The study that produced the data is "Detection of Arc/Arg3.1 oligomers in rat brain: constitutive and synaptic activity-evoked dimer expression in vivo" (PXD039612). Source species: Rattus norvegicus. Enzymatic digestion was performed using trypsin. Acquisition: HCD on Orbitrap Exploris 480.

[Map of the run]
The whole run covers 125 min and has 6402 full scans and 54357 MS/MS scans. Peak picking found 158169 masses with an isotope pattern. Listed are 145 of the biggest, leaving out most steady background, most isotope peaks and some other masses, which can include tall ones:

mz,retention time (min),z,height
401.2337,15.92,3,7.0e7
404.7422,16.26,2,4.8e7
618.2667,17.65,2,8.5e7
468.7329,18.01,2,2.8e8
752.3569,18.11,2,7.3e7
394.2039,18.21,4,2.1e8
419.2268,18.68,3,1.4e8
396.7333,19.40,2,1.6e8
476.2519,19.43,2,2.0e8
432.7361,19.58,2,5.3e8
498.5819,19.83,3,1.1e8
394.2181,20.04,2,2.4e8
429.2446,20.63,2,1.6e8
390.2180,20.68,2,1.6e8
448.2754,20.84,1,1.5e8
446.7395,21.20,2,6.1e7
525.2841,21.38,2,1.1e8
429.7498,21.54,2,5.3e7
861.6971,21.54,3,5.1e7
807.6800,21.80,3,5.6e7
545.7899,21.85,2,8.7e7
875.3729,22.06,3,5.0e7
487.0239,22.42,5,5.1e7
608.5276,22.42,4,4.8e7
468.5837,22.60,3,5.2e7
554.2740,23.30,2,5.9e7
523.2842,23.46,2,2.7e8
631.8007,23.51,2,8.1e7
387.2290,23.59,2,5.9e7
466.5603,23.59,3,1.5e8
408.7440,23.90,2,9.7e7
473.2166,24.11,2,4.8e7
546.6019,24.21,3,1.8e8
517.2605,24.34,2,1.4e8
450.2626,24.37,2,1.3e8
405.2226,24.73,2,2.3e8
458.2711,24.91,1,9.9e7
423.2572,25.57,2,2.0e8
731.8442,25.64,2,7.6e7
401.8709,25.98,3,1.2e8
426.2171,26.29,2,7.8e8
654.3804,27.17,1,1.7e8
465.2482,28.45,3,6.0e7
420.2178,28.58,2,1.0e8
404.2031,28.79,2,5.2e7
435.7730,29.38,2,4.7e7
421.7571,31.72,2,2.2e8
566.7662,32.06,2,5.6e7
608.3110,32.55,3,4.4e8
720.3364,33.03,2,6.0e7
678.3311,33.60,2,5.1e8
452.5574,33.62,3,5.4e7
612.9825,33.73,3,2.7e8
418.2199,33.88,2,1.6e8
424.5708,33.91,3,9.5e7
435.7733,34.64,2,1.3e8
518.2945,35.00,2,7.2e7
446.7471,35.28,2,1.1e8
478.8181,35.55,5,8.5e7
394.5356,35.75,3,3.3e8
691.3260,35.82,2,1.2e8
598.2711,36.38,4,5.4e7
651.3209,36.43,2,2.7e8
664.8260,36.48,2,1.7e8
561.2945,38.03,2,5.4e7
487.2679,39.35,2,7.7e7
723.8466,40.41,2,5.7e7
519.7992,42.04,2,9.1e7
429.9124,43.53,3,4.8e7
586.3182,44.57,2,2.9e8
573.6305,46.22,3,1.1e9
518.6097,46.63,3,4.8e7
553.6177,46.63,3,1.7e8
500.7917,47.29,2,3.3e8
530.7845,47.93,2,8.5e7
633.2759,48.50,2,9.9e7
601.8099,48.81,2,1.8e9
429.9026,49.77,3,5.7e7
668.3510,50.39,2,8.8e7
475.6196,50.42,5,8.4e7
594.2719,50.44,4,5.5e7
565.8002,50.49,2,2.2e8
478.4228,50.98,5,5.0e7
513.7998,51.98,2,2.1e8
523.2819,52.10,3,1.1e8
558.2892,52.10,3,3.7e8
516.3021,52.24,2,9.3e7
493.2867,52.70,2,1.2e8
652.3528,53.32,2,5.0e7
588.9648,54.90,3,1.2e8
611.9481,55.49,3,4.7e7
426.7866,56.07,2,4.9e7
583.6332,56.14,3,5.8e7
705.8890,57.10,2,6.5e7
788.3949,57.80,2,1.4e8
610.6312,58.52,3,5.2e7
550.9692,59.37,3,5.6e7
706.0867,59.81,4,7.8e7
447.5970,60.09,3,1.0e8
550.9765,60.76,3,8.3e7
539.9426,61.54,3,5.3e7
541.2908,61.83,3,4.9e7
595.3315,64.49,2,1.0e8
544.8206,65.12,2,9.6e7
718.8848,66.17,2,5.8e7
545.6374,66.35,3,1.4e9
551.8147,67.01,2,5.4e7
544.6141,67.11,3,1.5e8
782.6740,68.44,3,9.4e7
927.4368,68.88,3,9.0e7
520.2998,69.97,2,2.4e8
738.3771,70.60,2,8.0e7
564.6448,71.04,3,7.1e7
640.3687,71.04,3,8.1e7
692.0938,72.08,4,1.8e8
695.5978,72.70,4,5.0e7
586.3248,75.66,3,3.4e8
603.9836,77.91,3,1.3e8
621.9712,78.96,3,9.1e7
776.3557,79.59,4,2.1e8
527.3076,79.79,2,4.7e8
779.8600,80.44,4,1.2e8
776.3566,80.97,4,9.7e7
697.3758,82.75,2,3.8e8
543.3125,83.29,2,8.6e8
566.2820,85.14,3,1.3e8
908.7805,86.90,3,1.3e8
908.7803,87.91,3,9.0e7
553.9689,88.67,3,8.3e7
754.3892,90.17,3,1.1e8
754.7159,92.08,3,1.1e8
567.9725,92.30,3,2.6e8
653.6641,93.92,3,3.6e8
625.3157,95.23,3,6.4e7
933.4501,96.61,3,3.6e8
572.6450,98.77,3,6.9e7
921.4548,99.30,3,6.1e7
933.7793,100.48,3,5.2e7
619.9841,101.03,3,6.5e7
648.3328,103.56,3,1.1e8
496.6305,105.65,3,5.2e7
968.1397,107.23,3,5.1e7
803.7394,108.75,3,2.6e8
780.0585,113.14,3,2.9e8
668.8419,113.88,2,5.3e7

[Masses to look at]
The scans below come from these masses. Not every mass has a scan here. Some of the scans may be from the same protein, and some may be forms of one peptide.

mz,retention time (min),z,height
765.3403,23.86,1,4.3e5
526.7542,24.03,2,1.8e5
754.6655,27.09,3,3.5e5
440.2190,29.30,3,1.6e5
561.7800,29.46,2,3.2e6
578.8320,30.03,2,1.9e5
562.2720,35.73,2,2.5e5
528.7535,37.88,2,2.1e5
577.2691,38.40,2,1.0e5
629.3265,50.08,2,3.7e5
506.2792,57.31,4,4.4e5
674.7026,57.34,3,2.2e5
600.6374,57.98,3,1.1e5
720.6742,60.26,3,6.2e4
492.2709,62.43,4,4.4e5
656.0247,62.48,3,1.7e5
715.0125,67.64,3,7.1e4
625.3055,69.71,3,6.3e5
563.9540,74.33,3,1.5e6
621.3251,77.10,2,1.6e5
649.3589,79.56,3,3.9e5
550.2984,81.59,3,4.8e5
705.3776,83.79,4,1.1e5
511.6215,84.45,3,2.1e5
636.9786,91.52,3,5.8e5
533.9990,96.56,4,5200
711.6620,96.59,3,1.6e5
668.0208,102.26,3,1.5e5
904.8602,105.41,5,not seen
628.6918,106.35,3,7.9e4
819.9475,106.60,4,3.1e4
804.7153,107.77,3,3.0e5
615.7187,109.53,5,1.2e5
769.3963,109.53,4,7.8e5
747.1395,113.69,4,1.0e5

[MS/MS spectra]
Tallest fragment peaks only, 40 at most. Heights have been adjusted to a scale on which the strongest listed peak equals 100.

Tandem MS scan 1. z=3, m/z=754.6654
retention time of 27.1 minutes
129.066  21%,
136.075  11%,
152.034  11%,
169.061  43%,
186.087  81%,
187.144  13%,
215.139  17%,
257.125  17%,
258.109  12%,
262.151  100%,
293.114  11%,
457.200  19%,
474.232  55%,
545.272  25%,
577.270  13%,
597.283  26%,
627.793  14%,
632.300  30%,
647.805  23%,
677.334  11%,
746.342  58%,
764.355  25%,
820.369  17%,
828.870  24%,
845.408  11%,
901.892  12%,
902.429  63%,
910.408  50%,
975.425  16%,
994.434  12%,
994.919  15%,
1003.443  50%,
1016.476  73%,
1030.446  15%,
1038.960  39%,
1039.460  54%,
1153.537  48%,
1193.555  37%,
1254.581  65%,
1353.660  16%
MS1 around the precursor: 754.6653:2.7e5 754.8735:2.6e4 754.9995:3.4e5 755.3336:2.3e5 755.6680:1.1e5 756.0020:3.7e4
Assignment: GQAGEYEC[Propionamide]VTHNGVNSAPDSR
Chance of being right: 90%
Source protein: IgLON family member 5 (Iglon5, A0ABK0LA63)
Fragment ions:
129.066  internal AG
136.075  immonium Y
169.061  b2-NH3
186.087  b2
257.125  b3
258.109  internal AGE
262.151  y2
293.114  internal EY
457.200  y4-NH3
474.232  y4
545.272  y5
577.270  y11++
627.793  y12++
632.300  y6
677.334  y13++
746.342  y7
764.355  y14++
820.369  y15-NH3++
828.870  y15++
845.408  y8
901.892  y16-NH3++
902.429  y9
910.408  y16++
994.434  y18-H2O++
994.919  y18-NH3++
1003.443  y18++
1016.476  y10
1030.446  y19-NH3++
1038.960  y19++
1039.460  y19++ M+1
1153.537  y11
1254.581  y12
1353.660  y13

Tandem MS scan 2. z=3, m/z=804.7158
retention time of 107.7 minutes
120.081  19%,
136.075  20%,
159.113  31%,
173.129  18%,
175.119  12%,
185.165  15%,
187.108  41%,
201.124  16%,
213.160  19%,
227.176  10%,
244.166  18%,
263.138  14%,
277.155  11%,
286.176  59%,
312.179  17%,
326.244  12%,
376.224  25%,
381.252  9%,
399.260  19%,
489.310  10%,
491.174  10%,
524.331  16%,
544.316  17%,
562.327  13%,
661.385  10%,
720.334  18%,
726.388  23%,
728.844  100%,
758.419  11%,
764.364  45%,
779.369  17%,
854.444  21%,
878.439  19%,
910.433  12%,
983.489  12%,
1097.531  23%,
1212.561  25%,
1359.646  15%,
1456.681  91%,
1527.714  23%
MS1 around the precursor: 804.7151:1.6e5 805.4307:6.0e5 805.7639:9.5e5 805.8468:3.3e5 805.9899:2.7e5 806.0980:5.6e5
Assignment: SLIYTPDYDSFSLDTYTWPK
Chance of being right: 60%
Source protein: Malic enzyme (Me3, A0A0G2K4C6), if the peptide is right
Fragment ions:
120.081  immonium F
136.075  immonium Y
173.129  a2
201.124  b2
244.166  y2
910.433  y7
Probable co-eluting peptide: SVVLYVILAPFDNEQSDLVHR, charge 3, m/z 805.43; its peaks: y1 175.119, b2 187.108, b3 286.176, y2 312.179, b4 399.260, y4 524.331, b5 562.327, y6 726.388, y7 854.444, y8 983.489, y9 1097.531, y10 1212.561, y12 1456.681, y13 1527.714

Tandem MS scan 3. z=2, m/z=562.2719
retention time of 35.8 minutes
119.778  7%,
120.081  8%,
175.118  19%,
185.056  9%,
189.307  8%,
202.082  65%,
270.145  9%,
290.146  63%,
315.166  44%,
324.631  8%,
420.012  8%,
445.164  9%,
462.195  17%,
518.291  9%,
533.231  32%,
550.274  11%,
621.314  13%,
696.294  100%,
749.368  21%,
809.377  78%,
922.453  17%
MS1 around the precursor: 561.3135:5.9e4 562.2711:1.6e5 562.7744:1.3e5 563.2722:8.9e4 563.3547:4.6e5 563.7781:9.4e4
Assignment: SNILYAGN[Deamidated]DR
Chance of being right: 99%
Source protein: IgLON family member 5 (Iglon5, A0ABK0LA63)
Fragment ions:
175.118  y1
185.056  b2-NH3
202.082  b2
290.146  y2
315.166  b3
445.164  y4-NH3
462.195  y4
533.231  y5
696.294  y6
809.377  y7

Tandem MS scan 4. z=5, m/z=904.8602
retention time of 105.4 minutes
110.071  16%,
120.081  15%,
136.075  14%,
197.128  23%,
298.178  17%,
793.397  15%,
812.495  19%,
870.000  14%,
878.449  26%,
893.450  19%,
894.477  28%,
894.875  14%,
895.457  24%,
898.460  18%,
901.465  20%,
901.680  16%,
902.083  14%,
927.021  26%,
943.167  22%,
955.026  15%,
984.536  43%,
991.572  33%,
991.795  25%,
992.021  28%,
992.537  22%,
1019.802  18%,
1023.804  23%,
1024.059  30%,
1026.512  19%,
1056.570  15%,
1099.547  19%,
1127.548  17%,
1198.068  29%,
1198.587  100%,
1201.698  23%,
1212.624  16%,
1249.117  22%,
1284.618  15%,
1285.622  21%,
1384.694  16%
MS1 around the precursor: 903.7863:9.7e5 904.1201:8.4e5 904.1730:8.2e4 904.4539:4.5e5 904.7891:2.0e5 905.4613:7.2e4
Assignment: no reliable match

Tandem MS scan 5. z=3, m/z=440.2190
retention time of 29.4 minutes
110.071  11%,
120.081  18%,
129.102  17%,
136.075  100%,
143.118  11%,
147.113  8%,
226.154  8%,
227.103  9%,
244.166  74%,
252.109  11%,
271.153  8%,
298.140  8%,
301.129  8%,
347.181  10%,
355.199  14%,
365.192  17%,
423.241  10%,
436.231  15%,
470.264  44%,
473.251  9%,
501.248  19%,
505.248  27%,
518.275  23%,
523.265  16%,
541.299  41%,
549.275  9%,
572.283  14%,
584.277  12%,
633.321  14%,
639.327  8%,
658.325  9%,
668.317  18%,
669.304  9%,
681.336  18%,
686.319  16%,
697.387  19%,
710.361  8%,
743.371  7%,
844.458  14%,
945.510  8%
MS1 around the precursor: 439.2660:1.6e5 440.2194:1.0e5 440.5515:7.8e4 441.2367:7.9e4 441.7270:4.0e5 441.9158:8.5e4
Assignment: HNLASYYPEPK
Chance of being right: 99%
Source protein: Malic enzyme (Me3, A0A0G2K4C6)
Fragment ions:
110.071  immonium H
129.102  y1-H2O
136.075  immonium Y
147.113  y1
226.154  y2-H2O
227.103  internal PE
244.166  y2
252.109  b2
347.181  b3-H2O
355.199  y3-H2O
365.192  b3
436.231  b4
470.264  y4
505.248  b5-H2O
523.265  b5
633.321  y5
668.317  b6-H2O
669.304  b6-NH3
686.319  b6

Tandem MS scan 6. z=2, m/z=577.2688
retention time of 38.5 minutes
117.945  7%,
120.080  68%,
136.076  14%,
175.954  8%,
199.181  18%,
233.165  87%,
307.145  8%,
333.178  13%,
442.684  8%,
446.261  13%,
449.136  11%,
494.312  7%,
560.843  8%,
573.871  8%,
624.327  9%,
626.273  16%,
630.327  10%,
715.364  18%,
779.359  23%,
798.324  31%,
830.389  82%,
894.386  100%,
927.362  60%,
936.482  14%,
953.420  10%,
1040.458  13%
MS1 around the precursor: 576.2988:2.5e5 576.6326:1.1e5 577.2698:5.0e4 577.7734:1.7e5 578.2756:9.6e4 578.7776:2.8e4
Assignment: LLEGDGC[Carbamidomethyl]FSR
Chance of being right: 90%
Source protein: FAST kinase domain-containing protein 2, mitochondrial (Fastkd2, Q5M7V7)
Fragment ions:
120.080  immonium F
199.181  a2
626.273  y5
798.324  y7
927.362  y8
1040.458  y9
Probable co-eluting peptide: FIDGEM[Oxidation]LEGK, charge 2, m/z 577.77; its peaks: y3 333.178, y4 446.261, y7 779.359, y8 894.386

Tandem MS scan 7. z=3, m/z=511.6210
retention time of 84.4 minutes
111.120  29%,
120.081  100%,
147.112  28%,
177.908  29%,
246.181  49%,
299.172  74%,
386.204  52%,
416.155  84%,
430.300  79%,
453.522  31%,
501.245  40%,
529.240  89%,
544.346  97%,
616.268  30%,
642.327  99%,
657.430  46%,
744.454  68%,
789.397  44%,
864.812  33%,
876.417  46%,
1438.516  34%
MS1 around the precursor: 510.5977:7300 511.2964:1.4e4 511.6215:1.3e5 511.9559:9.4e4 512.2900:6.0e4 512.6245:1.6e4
Assignment: YDHLLFSLNAIVK
Chance of being right: 99%
Source protein: FAST kinase domain-containing protein 2, mitochondrial (Fastkd2, Q5M7V7)
Fragment ions:
120.081  immonium F
147.112  y1
246.181  y2
299.172  internal LNA
386.204  internal SLNA
416.155  b3
430.300  y4
501.245  a4
529.240  b4
544.346  y5
642.327  b5
657.430  y6
744.454  y7
789.397  b6
876.417  b7

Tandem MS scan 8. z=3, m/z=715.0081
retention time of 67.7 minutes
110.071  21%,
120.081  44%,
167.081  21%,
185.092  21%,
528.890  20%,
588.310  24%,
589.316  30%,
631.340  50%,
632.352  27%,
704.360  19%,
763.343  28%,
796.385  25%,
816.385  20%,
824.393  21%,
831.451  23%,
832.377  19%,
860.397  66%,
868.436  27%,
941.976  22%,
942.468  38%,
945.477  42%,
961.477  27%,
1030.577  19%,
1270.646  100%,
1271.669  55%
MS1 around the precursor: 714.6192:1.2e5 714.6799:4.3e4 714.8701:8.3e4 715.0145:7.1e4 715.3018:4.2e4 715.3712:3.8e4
Assignment: EMFAQEHPEVNSLEEVVR
Chance of being right: 90%
Source protein: Malic enzyme (Me3, A0A0G2K4C6)
Fragment ions:
110.071  immonium H
120.081  immonium F
631.340  y5
704.360  y12++
824.393  y14-NH3++
831.451  y7
868.436  y15++
941.976  y16++
1270.646  y11

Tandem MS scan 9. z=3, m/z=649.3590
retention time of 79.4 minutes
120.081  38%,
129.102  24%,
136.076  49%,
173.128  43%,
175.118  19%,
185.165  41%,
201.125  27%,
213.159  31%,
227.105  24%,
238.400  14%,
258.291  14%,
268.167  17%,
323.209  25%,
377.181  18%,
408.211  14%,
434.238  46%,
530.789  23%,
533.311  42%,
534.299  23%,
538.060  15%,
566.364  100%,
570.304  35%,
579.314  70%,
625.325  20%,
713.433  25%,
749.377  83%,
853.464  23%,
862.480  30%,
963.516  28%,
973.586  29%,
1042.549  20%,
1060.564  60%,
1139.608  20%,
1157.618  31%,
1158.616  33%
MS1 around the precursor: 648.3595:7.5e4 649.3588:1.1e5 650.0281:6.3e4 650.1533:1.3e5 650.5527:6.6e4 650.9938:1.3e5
Assignment: VLVTVNYPPTITDVTSAR
Chance of being right: 90%
Source protein: IgLON family member 5 (Iglon5, A0ABK0LA63)
Fragment ions:
136.076  immonium Y
173.128  internal VT-CO
175.118  y1
185.165  a2
201.125  internal VT
213.159  b2
377.181  internal VNY
434.238  y4
530.789  y10++
533.311  y5
570.304  y11-H2O++
579.314  y11++
625.325  internal PPTITD
749.377  y7
963.516  y9
1042.549  y10-H2O
1060.564  y10
1139.608  y11-H2O
1157.618  y11
1158.616  y11 M+1

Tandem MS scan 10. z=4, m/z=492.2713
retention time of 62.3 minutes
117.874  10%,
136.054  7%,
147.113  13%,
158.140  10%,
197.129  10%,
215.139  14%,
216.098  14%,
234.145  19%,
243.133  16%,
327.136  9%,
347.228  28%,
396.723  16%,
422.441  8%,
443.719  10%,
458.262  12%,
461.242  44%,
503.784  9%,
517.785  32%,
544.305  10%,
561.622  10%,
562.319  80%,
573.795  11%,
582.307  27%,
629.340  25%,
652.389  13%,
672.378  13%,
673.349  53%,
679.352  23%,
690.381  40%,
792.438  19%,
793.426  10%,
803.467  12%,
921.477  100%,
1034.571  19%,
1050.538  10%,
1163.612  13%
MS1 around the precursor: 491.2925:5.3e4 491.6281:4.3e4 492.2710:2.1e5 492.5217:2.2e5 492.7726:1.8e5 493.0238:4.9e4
Assignment: GTKDLSAKQLQEM[Oxidation]LGLSK via the M+3 peak
Chance of being right: 85%
Source protein: Protein transport protein SEC23 (Sec23a, F7F6X6)
Fragment ions:
147.113  y1
234.145  y2
347.228  y3
458.262  internal TKDL
461.242  y8++
517.785  y9++
672.378  y12-H2O++
673.349  b7
793.426  y7
921.477  y8
1034.571  y9

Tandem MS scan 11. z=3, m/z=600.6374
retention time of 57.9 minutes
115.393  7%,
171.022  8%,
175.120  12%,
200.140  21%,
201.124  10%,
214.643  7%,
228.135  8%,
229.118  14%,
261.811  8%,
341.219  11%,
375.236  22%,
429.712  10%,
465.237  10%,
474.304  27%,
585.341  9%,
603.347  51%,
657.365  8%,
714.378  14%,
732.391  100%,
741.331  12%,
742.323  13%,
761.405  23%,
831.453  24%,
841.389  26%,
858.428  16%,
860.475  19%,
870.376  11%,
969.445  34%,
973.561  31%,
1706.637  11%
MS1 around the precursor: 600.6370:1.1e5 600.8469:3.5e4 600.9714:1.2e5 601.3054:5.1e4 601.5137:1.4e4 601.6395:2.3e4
Assignment: VEVHFNDQVEEVSIR
Chance of being right: 99%
Source protein: Tubulin-specific chaperone cofactor E-like protein (Tbcel, Q5PQJ7)
Fragment ions:
175.120  y1
200.140  internal QV-CO
201.124  a2
228.135  internal QV
229.118  b2
375.236  y3
474.304  y4
585.341  y5-H2O
603.347  y5
714.378  y6-H2O
732.391  y6
831.453  y7
841.389  b7
969.445  b8

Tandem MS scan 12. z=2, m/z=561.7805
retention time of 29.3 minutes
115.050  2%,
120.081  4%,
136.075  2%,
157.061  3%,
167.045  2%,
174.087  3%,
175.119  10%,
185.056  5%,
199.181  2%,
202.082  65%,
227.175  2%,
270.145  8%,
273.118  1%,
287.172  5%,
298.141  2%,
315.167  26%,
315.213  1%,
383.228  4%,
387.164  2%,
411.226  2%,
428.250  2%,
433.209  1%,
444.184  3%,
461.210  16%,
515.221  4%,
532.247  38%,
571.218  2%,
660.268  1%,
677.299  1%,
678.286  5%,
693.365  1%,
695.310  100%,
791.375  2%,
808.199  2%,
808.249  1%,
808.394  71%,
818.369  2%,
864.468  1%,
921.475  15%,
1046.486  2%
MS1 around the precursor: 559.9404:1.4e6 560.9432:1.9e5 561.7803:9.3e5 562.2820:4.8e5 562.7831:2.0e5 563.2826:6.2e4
Compared with scan 3, the neutral mass is about 0.98 Da lighter. Shared peaks include that scan's b2, b3 and y1. Shifted by that mass: that scan's y4 to 461.210, y5 to 532.247, y6 to 695.310, y7 to 808.394.
Assignment: SNILYAGNDR
Chance of being right: 99%
Source protein: IgLON family member 5 (Iglon5, A0ABK0LA63)
Fragment ions:
136.075  immonium Y
174.087  a2
175.119  y1
185.056  b2-NH3
199.181  internal IL-CO
202.082  b2
227.175  internal IL
273.118  y2-NH3
287.172  a3
298.141  b3-NH3
315.167  b3
387.164  y3-NH3
411.226  b4-NH3
428.250  b4
444.184  y4-NH3
461.210  y4
515.221  y5-NH3
532.247  y5
677.299  y6-H2O
678.286  y6-NH3
695.310  y6
791.375  y7-NH3
808.394  y7
921.475  y8

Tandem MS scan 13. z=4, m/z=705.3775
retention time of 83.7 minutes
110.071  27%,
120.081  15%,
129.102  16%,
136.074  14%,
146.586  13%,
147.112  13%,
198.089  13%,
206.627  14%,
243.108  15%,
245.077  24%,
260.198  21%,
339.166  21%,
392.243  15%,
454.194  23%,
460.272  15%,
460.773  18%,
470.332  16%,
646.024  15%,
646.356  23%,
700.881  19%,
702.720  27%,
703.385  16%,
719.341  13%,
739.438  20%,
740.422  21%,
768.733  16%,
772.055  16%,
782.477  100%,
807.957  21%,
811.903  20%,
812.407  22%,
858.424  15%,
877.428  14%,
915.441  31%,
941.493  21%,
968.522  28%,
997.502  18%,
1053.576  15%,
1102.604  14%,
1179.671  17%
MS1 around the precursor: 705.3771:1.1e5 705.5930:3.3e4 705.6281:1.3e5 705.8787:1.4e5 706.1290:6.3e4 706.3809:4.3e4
Assignment: QNLDELGIGTYHNIAFIHPNTPIIK
Chance of being right: 99%
Source protein: Protein kinase AMP-activated non-catalytic subunit gamma 2 (Prkag2, A0A140UHX4)
Fragment ions:
110.071  immonium H
120.081  immonium F
129.102  y1-H2O
136.074  immonium Y
147.112  y1
243.108  b2
245.077  internal DE
260.198  y2
339.166  b3-NH3
454.194  b4-NH3
460.272  y8++
470.332  y4
646.024  y17+++
646.356  y17+++ M+1
700.881  precursor-H2O++++
702.720  y19+++
719.341  b13-H2O++
739.438  y13++
740.422  y20+++
782.477  y7
807.957  y14++
811.903  b15-NH3++
812.407  b15-NH3++ M+1
941.493  b17-H2O++
968.522  y17++
1053.576  y19++
1179.671  y10

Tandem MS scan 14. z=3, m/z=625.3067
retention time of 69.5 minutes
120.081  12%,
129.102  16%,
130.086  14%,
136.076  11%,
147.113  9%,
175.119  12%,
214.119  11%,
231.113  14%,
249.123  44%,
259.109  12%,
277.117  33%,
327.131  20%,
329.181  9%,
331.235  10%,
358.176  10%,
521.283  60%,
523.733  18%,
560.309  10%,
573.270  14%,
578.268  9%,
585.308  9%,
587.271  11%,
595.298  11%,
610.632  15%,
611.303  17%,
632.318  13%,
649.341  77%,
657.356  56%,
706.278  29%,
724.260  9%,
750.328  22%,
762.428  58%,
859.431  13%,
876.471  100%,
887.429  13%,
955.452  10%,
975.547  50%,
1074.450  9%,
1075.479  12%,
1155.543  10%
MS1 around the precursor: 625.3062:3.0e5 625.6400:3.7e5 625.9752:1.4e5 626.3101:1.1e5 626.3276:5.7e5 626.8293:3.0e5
Assignment: no confident match

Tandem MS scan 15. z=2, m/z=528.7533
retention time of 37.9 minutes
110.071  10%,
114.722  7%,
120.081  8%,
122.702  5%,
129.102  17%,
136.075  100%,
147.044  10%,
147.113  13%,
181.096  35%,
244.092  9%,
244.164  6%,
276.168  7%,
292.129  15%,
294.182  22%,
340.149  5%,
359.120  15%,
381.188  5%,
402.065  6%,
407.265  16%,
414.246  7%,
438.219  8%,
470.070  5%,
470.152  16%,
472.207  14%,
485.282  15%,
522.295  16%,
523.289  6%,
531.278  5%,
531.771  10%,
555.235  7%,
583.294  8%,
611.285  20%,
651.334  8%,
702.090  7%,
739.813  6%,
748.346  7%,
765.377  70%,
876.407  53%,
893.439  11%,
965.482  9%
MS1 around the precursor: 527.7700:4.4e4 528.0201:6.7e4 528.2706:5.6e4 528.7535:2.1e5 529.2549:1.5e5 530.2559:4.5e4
Assignment: YQNEDLFK
Chance of being right: 99%
Source protein: FAST kinase domain-containing protein 2, mitochondrial (Fastkd2, Q5M7V7)
Fragment ions:
120.081  immonium F
129.102  y1-H2O
136.075  immonium Y
147.113  y1
244.092  internal NE
292.129  b2
294.182  y2
359.120  internal NED
407.265  y3
438.219  y7-H2O++
472.207  internal NEDL
522.295  y4
651.334  y5
748.346  y6-NH3
765.377  y6
876.407  y7-NH3
893.439  y7

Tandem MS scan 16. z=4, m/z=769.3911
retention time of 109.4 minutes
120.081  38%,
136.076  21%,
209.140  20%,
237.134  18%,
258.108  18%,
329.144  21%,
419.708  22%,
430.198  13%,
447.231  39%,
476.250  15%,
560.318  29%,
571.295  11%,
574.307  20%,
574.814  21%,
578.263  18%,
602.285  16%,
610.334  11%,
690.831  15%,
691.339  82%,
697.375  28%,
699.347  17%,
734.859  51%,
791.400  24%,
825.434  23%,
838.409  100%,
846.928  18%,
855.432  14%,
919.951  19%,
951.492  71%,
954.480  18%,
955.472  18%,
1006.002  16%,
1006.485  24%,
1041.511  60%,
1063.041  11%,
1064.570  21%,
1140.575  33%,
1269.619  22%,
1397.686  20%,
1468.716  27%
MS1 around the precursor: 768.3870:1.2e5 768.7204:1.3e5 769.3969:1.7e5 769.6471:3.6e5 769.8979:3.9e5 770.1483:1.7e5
Assignment: HVPDEIFLLTAEQIAQEVSEQHLSQGR
Chance of being right: 99%
Source protein: Malic enzyme (Me3, A0A0G2K4C6)
Fragment ions:
120.081  immonium F
209.140  a2
237.134  b2
258.108  internal EQ
329.144  internal AEQ
419.708  b7++
430.198  y4-NH3
447.231  y4
476.250  b8++
560.318  y5
574.307  b10-H2O++
574.814  b10-H2O++ M+1
578.263  b5
602.285  internal PDEIF
690.831  y12-NH3++
691.339  b6
697.375  y6
699.347  y12++
734.859  y13++
791.400  y14++
825.434  y7
838.409  b7
846.928  y15-NH3++
855.432  y15++
919.951  y16++
951.492  b8
954.480  y8
955.472  y17++
1006.002  y18++
1041.511  y9
1064.570  b9
1140.575  y10
1269.619  y11
1397.686  y12
1468.716  y13

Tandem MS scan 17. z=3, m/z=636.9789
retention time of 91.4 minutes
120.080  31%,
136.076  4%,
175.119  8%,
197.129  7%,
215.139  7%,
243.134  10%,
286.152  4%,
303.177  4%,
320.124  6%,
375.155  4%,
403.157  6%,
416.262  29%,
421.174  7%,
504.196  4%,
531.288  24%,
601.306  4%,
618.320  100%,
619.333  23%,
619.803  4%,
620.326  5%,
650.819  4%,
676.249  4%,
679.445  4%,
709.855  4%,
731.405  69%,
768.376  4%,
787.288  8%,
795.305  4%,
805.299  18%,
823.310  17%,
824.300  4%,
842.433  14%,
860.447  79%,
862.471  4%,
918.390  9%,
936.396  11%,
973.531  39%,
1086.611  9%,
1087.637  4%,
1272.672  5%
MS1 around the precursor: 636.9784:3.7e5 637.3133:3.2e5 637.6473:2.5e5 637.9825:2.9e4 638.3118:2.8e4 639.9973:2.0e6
Assignment: DGFTSEGEILEISDIQR
Chance of being right: 99%
Source protein: IgLON family member 5 (Iglon5, A0ABK0LA63)
Fragment ions:
120.080  immonium F
175.119  y1
215.139  internal EI-CO
243.134  internal EI
286.152  y2-NH3
303.177  y2
320.124  b3
403.157  b4-H2O
416.262  y3
421.174  b4
531.288  y4
618.320  y5
731.405  y6
805.299  b8-H2O
823.310  b8
842.433  y7-H2O
860.447  y7
918.390  b9-H2O
936.396  b9
973.531  y8
1086.611  y9
1272.672  y11

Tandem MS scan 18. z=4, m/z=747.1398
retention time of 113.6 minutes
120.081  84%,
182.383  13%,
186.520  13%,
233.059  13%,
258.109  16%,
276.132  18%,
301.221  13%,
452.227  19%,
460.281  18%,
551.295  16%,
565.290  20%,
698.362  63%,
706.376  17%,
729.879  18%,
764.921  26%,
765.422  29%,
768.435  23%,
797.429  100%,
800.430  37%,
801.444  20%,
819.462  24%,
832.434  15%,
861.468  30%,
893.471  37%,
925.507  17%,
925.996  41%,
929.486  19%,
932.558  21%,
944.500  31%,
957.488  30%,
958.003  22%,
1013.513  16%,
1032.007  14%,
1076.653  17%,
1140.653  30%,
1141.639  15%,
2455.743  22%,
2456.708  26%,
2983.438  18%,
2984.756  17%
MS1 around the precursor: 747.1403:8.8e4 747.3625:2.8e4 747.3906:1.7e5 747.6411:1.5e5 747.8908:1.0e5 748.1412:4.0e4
Assignment: LSNHVFVFQGAGEAAM[Oxidation]GIAHLLVM[Oxidation]ALEK
Chance of being right: 99%
Source protein: Malic enzyme (Me3, A0A0G2K4C6)
Fragment ions:
120.081  immonium F
258.109  internal AGE
276.132  internal FQ
452.227  b4
460.281  y4
551.295  b5
565.290  b10++
698.362  b6
706.376  y6
764.921  y14++
765.422  y14++ M+1
768.435  y15-CH4SO++
797.429  b7
800.430  y15++
801.444  y7-H2O
819.462  y7
861.468  y17-CH4SO++
893.471  y17++
932.558  y8
944.500  b8
957.488  y19++
1076.653  y10-CH4SO
1140.653  y10

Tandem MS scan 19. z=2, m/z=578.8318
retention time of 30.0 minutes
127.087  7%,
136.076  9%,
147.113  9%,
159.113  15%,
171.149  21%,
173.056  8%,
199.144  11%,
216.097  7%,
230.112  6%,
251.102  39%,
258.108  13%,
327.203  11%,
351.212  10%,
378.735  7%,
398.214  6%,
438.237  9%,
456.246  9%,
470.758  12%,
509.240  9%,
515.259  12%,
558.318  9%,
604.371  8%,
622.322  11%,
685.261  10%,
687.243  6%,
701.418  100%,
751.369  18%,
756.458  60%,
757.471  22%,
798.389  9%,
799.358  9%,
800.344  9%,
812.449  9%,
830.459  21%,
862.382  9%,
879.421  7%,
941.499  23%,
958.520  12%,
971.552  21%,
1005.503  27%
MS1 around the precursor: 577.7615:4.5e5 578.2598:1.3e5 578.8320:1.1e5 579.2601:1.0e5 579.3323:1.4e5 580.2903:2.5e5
Assignment: VVQEPGSLTVK
Chance of being right: 99%
Source protein: FAST kinase domain-containing protein 2, mitochondrial (Fastkd2, Q5M7V7)
Fragment ions:
147.113  y1
171.149  a2
199.144  b2
230.112  internal QE-CO
258.108  internal QE
327.203  b3
351.212  y7++
438.237  b4-H2O
456.246  b4
470.758  y9-H2O++
604.371  y6
701.418  y7
812.449  y8-H2O
830.459  y8
941.499  y9-NH3
958.520  y9

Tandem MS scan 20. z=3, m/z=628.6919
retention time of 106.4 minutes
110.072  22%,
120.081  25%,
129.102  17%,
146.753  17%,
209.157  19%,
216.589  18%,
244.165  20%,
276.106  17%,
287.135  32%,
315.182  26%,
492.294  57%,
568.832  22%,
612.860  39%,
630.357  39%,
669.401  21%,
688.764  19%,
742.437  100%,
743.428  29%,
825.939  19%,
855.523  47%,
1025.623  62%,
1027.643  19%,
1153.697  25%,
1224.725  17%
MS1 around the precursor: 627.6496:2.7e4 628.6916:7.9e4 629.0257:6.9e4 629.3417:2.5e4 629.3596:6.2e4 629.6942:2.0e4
Assignment: TGQM[Oxidation]LLAQGLILHFLGR
Chance of being right: 99%
Source protein: Cysteine protease (Atg4c, F1M3M0)
Fragment ions:
110.072  immonium H
120.081  immonium F
287.135  b3
315.182  y5++
492.294  y4
568.832  y10-NH3++
612.860  y11++
669.401  y12++
742.437  y6
855.523  y7
1025.623  y9
1153.697  y10
1224.725  y11

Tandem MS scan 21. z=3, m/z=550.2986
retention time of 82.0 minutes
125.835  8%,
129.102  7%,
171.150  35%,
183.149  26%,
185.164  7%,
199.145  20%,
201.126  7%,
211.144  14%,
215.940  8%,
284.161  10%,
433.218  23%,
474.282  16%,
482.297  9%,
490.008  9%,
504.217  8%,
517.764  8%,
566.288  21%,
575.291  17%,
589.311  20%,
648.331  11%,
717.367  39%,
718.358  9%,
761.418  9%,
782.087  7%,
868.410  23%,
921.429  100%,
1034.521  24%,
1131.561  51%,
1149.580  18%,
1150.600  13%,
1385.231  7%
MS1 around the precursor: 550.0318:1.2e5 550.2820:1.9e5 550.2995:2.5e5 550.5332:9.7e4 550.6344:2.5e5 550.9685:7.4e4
Assignment: unidentified

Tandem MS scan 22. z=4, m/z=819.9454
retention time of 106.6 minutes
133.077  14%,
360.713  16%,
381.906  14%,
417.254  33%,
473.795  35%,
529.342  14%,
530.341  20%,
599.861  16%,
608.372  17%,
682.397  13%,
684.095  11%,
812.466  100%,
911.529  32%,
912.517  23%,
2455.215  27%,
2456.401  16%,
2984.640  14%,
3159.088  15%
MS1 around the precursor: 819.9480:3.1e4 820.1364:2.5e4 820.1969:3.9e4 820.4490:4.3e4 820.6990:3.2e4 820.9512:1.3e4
Assignment: LREHLALLLSSFLESQASQNQVGPELLQR
Chance of being right: 90%
Source protein: TNF receptor-associated factor (Traf2, B5DFH7)
Fragment ions:
360.713  b6++
417.254  b7++
473.795  b8++
529.342  y4
530.341  b9++
608.372  b11-H2O++
682.397  b12-NH3++
812.466  y7
911.529  y8

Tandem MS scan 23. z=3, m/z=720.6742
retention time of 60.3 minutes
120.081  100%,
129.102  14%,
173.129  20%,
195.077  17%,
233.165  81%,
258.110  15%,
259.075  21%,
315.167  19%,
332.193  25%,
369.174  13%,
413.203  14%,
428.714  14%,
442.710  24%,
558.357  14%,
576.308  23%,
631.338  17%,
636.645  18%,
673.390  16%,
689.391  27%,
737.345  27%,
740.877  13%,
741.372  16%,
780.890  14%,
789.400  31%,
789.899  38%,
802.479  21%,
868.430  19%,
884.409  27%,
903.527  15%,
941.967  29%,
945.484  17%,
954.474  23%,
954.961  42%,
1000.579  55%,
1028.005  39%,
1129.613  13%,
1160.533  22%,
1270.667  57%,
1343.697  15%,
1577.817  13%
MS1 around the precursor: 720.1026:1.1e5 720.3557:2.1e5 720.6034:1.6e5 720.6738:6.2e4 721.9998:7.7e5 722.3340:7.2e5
Assignment: EM[Oxidation]FAQEHPEVNSLEEVVR via the M+1 peak
Chance of being right: 75%
Source protein: Malic enzyme (Me3, A0A0G2K4C6), if the peptide is right
Fragment ions:
120.081  immonium F
259.075  b2-H2O
315.167  internal NSL
631.338  y5
868.430  y15++
941.967  y16++
945.484  y8
1270.667  y11

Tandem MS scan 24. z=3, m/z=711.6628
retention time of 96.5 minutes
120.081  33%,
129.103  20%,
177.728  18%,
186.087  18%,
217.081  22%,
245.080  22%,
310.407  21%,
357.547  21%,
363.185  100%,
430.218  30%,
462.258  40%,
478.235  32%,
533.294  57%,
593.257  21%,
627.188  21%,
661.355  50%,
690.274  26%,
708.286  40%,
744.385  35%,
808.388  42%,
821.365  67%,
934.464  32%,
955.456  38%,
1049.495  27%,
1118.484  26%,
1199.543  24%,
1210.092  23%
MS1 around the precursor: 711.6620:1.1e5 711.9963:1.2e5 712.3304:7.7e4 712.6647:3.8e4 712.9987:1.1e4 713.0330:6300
Assignment: GKEYDDLLDEFM[Oxidation]QAVTDK
Chance of being right: 99%
Source protein: Malic enzyme (Me3, A0A0G2K4C6)
Fragment ions:
120.081  immonium F
129.103  y1-H2O
217.081  internal TD
363.185  y3
462.258  y4
478.235  b4
533.294  y5
593.257  b5
661.355  y6
690.274  b6-H2O
708.286  b6
808.388  y7
821.365  b7
934.464  b8
955.456  y8
1049.495  b9
1199.543  y10

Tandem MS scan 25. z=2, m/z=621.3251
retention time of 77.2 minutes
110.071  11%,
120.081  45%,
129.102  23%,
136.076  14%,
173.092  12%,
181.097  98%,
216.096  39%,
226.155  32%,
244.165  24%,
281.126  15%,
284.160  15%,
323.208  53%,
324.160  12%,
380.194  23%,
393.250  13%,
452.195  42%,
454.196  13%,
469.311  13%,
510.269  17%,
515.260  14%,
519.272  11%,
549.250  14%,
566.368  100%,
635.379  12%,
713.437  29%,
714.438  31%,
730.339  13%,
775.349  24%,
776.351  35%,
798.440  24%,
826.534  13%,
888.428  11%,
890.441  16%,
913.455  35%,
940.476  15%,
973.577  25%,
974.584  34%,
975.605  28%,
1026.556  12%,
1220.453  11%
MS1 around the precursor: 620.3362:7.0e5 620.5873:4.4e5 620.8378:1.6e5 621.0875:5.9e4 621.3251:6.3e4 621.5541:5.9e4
Assignment: TNIDYLEFVK
Chance of being right: 99%
Source protein: Cysteine protease (Atg4c, F1M3M0)
Fragment ions:
120.081  immonium F
129.102  y1-H2O
136.076  immonium Y
216.096  b2
393.250  y3
635.379  y5
798.440  y6
913.455  y7
1026.556  y8

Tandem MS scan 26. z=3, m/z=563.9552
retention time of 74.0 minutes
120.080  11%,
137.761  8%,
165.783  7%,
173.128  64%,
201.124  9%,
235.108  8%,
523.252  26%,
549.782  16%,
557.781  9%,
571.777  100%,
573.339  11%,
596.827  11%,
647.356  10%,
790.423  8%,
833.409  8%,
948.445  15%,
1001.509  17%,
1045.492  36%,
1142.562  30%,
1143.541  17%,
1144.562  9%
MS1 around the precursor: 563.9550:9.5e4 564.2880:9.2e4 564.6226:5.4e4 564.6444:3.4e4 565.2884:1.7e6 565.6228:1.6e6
Assignment: SISFIPPDGEVELMR
Chance of being right: 75%
Fragment ions:
120.080  immonium F
173.128  a2
201.124  b2
235.108  internal SF
523.252  y9++
571.777  y10++
647.356  y5
833.409  y7
948.445  y8
1045.492  y9
1142.562  b11

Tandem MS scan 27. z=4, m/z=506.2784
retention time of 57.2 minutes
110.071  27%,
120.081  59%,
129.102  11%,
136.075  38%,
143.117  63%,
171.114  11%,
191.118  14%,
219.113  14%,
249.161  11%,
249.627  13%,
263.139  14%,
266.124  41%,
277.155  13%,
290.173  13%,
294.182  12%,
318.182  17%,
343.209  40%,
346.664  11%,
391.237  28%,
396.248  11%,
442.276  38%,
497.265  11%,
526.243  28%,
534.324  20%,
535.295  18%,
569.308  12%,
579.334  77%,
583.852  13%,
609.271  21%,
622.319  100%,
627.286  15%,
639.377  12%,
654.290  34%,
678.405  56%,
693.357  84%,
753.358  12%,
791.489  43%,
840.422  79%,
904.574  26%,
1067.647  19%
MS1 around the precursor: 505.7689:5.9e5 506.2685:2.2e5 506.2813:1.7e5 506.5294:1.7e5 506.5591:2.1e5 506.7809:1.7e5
Assignment: HQPYTTQVYLIVHVPAR
Chance of being right: 99%
Source protein: IgLON family member 5 (Iglon5, A0ABK0LA63)
Fragment ions:
110.071  immonium H
136.075  immonium Y
249.161  internal YL-CO
263.139  internal VY
266.124  b2
277.155  internal YL
290.173  y5++
343.209  y3
396.248  y7++
442.276  y4
526.243  b4
534.324  y9++
579.334  y5
583.852  y10++
609.271  b5-H2O
627.286  b5
639.377  y11-NH3++
678.405  y6
791.489  y7
904.574  y8
1067.647  y9
Probable co-eluting peptide: GIFASGSPFK, charge 2, m/z 505.77; its peaks: b2 171.114, y2 294.182, b3 318.182, y3 391.237, y6 622.319, y7 693.357, y8 840.422

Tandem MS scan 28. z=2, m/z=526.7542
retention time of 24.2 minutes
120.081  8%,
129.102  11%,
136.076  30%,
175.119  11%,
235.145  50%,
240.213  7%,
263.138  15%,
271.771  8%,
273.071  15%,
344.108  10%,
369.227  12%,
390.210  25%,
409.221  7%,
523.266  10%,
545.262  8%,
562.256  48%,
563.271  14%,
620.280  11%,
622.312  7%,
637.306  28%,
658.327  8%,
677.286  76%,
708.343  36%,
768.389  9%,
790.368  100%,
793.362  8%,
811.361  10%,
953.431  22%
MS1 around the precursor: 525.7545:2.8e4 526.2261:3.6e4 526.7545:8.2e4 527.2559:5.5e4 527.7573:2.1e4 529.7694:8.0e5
Assignment: VYLN[Deamidated]GDGTGR
Chance of being right: 99%
Source protein: TNF receptor-associated factor (Traf2, B5DFH7)
Fragment ions:
136.076  immonium Y
175.119  y1
235.145  a2
263.138  b2
390.210  y4
562.256  y6
677.286  y7
790.368  y8
953.431  y9

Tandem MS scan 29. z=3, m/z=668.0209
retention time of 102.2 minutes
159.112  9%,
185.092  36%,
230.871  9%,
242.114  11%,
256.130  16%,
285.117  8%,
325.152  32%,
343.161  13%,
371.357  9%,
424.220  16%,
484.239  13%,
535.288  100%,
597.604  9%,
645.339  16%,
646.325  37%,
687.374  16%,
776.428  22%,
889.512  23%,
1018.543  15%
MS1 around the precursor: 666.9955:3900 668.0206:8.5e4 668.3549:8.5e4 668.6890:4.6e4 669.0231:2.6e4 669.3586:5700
Assignment: [Acetyl]-AAASVTSPGSLELLQPGFSK
Chance of being right: 90%
Source protein: TNF receptor-associated factor (Traf2, B5DFH7)
Fragment ions:
185.092  b2
242.114  internal SPG
256.130  b3
325.152  b4-H2O
343.161  b4
424.220  b5-H2O
484.239  internal PGSLE
535.288  y5
645.339  y6-H2O
646.325  y6-NH3
776.428  y7
889.512  y8

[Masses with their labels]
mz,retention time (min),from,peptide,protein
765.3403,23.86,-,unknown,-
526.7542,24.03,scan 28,VYLN[Deamidated]GDGTGR,Traf2
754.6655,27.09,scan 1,GQAGEYEC[Propionamide]VTHNGVNSAPDSR,Iglon5
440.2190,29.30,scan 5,HNLASYYPEPK,Me3
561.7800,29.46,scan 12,SNILYAGNDR,Iglon5
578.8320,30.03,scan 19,VVQEPGSLTVK,Fastkd2
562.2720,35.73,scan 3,SNILYAGN[Deamidated]DR,Iglon5
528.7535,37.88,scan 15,YQNEDLFK,Fastkd2
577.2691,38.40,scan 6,LLEGDGC[Carbamidomethyl]FSR,Fastkd2
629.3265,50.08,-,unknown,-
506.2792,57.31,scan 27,HQPYTTQVYLIVHVPAR,Iglon5
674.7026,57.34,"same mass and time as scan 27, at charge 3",HQPYTTQVYLIVHVPAR,Iglon5
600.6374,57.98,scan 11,VEVHFNDQVEEVSIR,Tbcel
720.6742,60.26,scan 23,EM[Oxidation]FAQEHPEVNSLEEVVR via the M+1 peak (uncertain),"Me3, if the peptide is right"
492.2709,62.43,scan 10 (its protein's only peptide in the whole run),GTKDLSAKQLQEM[Oxidation]LGLSK via the M+3 peak,Sec23a (rests on one peptide)
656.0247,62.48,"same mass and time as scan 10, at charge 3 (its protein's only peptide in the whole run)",GTKDLSAKQLQEM[Oxidation]LGLSK via the M+3 peak,Sec23a (rests on one peptide)
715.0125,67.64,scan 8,EMFAQEHPEVNSLEEVVR,Me3
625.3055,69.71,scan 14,unknown,-
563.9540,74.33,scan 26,SISFIPPDGEVELMR (uncertain),-
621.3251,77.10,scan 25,TNIDYLEFVK,Atg4c
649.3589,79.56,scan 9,VLVTVNYPPTITDVTSAR,Iglon5
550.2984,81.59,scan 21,unknown,-
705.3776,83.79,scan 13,QNLDELGIGTYHNIAFIHPNTPIIK,Prkag2
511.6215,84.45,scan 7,YDHLLFSLNAIVK,Fastkd2
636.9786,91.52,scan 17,DGFTSEGEILEISDIQR,Iglon5
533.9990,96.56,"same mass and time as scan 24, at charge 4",GKEYDDLLDEFM[Oxidation]QAVTDK,Me3
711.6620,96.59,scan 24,GKEYDDLLDEFM[Oxidation]QAVTDK,Me3
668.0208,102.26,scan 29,[Acetyl]-AAASVTSPGSLELLQPGFSK,Traf2
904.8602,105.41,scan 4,unknown,-
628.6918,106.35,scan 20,TGQM[Oxidation]LLAQGLILHFLGR,Atg4c
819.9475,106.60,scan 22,LREHLALLLSSFLESQASQNQVGPELLQR,Traf2
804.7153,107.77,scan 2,SLIYTPDYDSFSLDTYTWPK (uncertain),"Me3, if the peptide is right"
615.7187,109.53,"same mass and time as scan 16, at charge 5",HVPDEIFLLTAEQIAQEVSEQHLSQGR,Me3
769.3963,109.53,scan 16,HVPDEIFLLTAEQIAQEVSEQHLSQGR,Me3
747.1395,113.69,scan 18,LSNHVFVFQGAGEAAM[Oxidation]GIAHLLVM[Oxidation]ALEK,Me3

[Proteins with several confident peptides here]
- Scans 1, 3, 9, 12, 17 and 27: 5 peptides of IgLON family member 5 (Iglon5, A0ABK0LA63). These scans cover residues 69-78, 118-134, 171-208 and 210-227 of its 336 residues.
- Scans 5, 8, 16, 18 and 24: 5 peptides of Malic enzyme (Me3, A0A0G2K4C6). These scans cover residues 307-324, 381-408, 441-458, 561-587 and 613-623 of its 658 residues. Scans 2 and 23 may belong here too.
- Scans 6, 7, 15 and 19: 4 peptides of FAST kinase domain-containing protein 2, mitochondrial (Fastkd2, Q5M7V7). These scans cover residues 215-227, 370-377, 420-430 and 558-567 of its 679 residues.
- Scans 20 and 25: 2 peptides of Cysteine protease (Atg4c, F1M3M0). These scans cover residues 115-131 and 302-311 of its 458 residues.
- Scans 22, 28 and 29: 3 peptides of TNF receptor-associated factor (Traf2, B5DFH7). These scans cover residues 19-38, 256-284 and 407-416 of its 514 residues.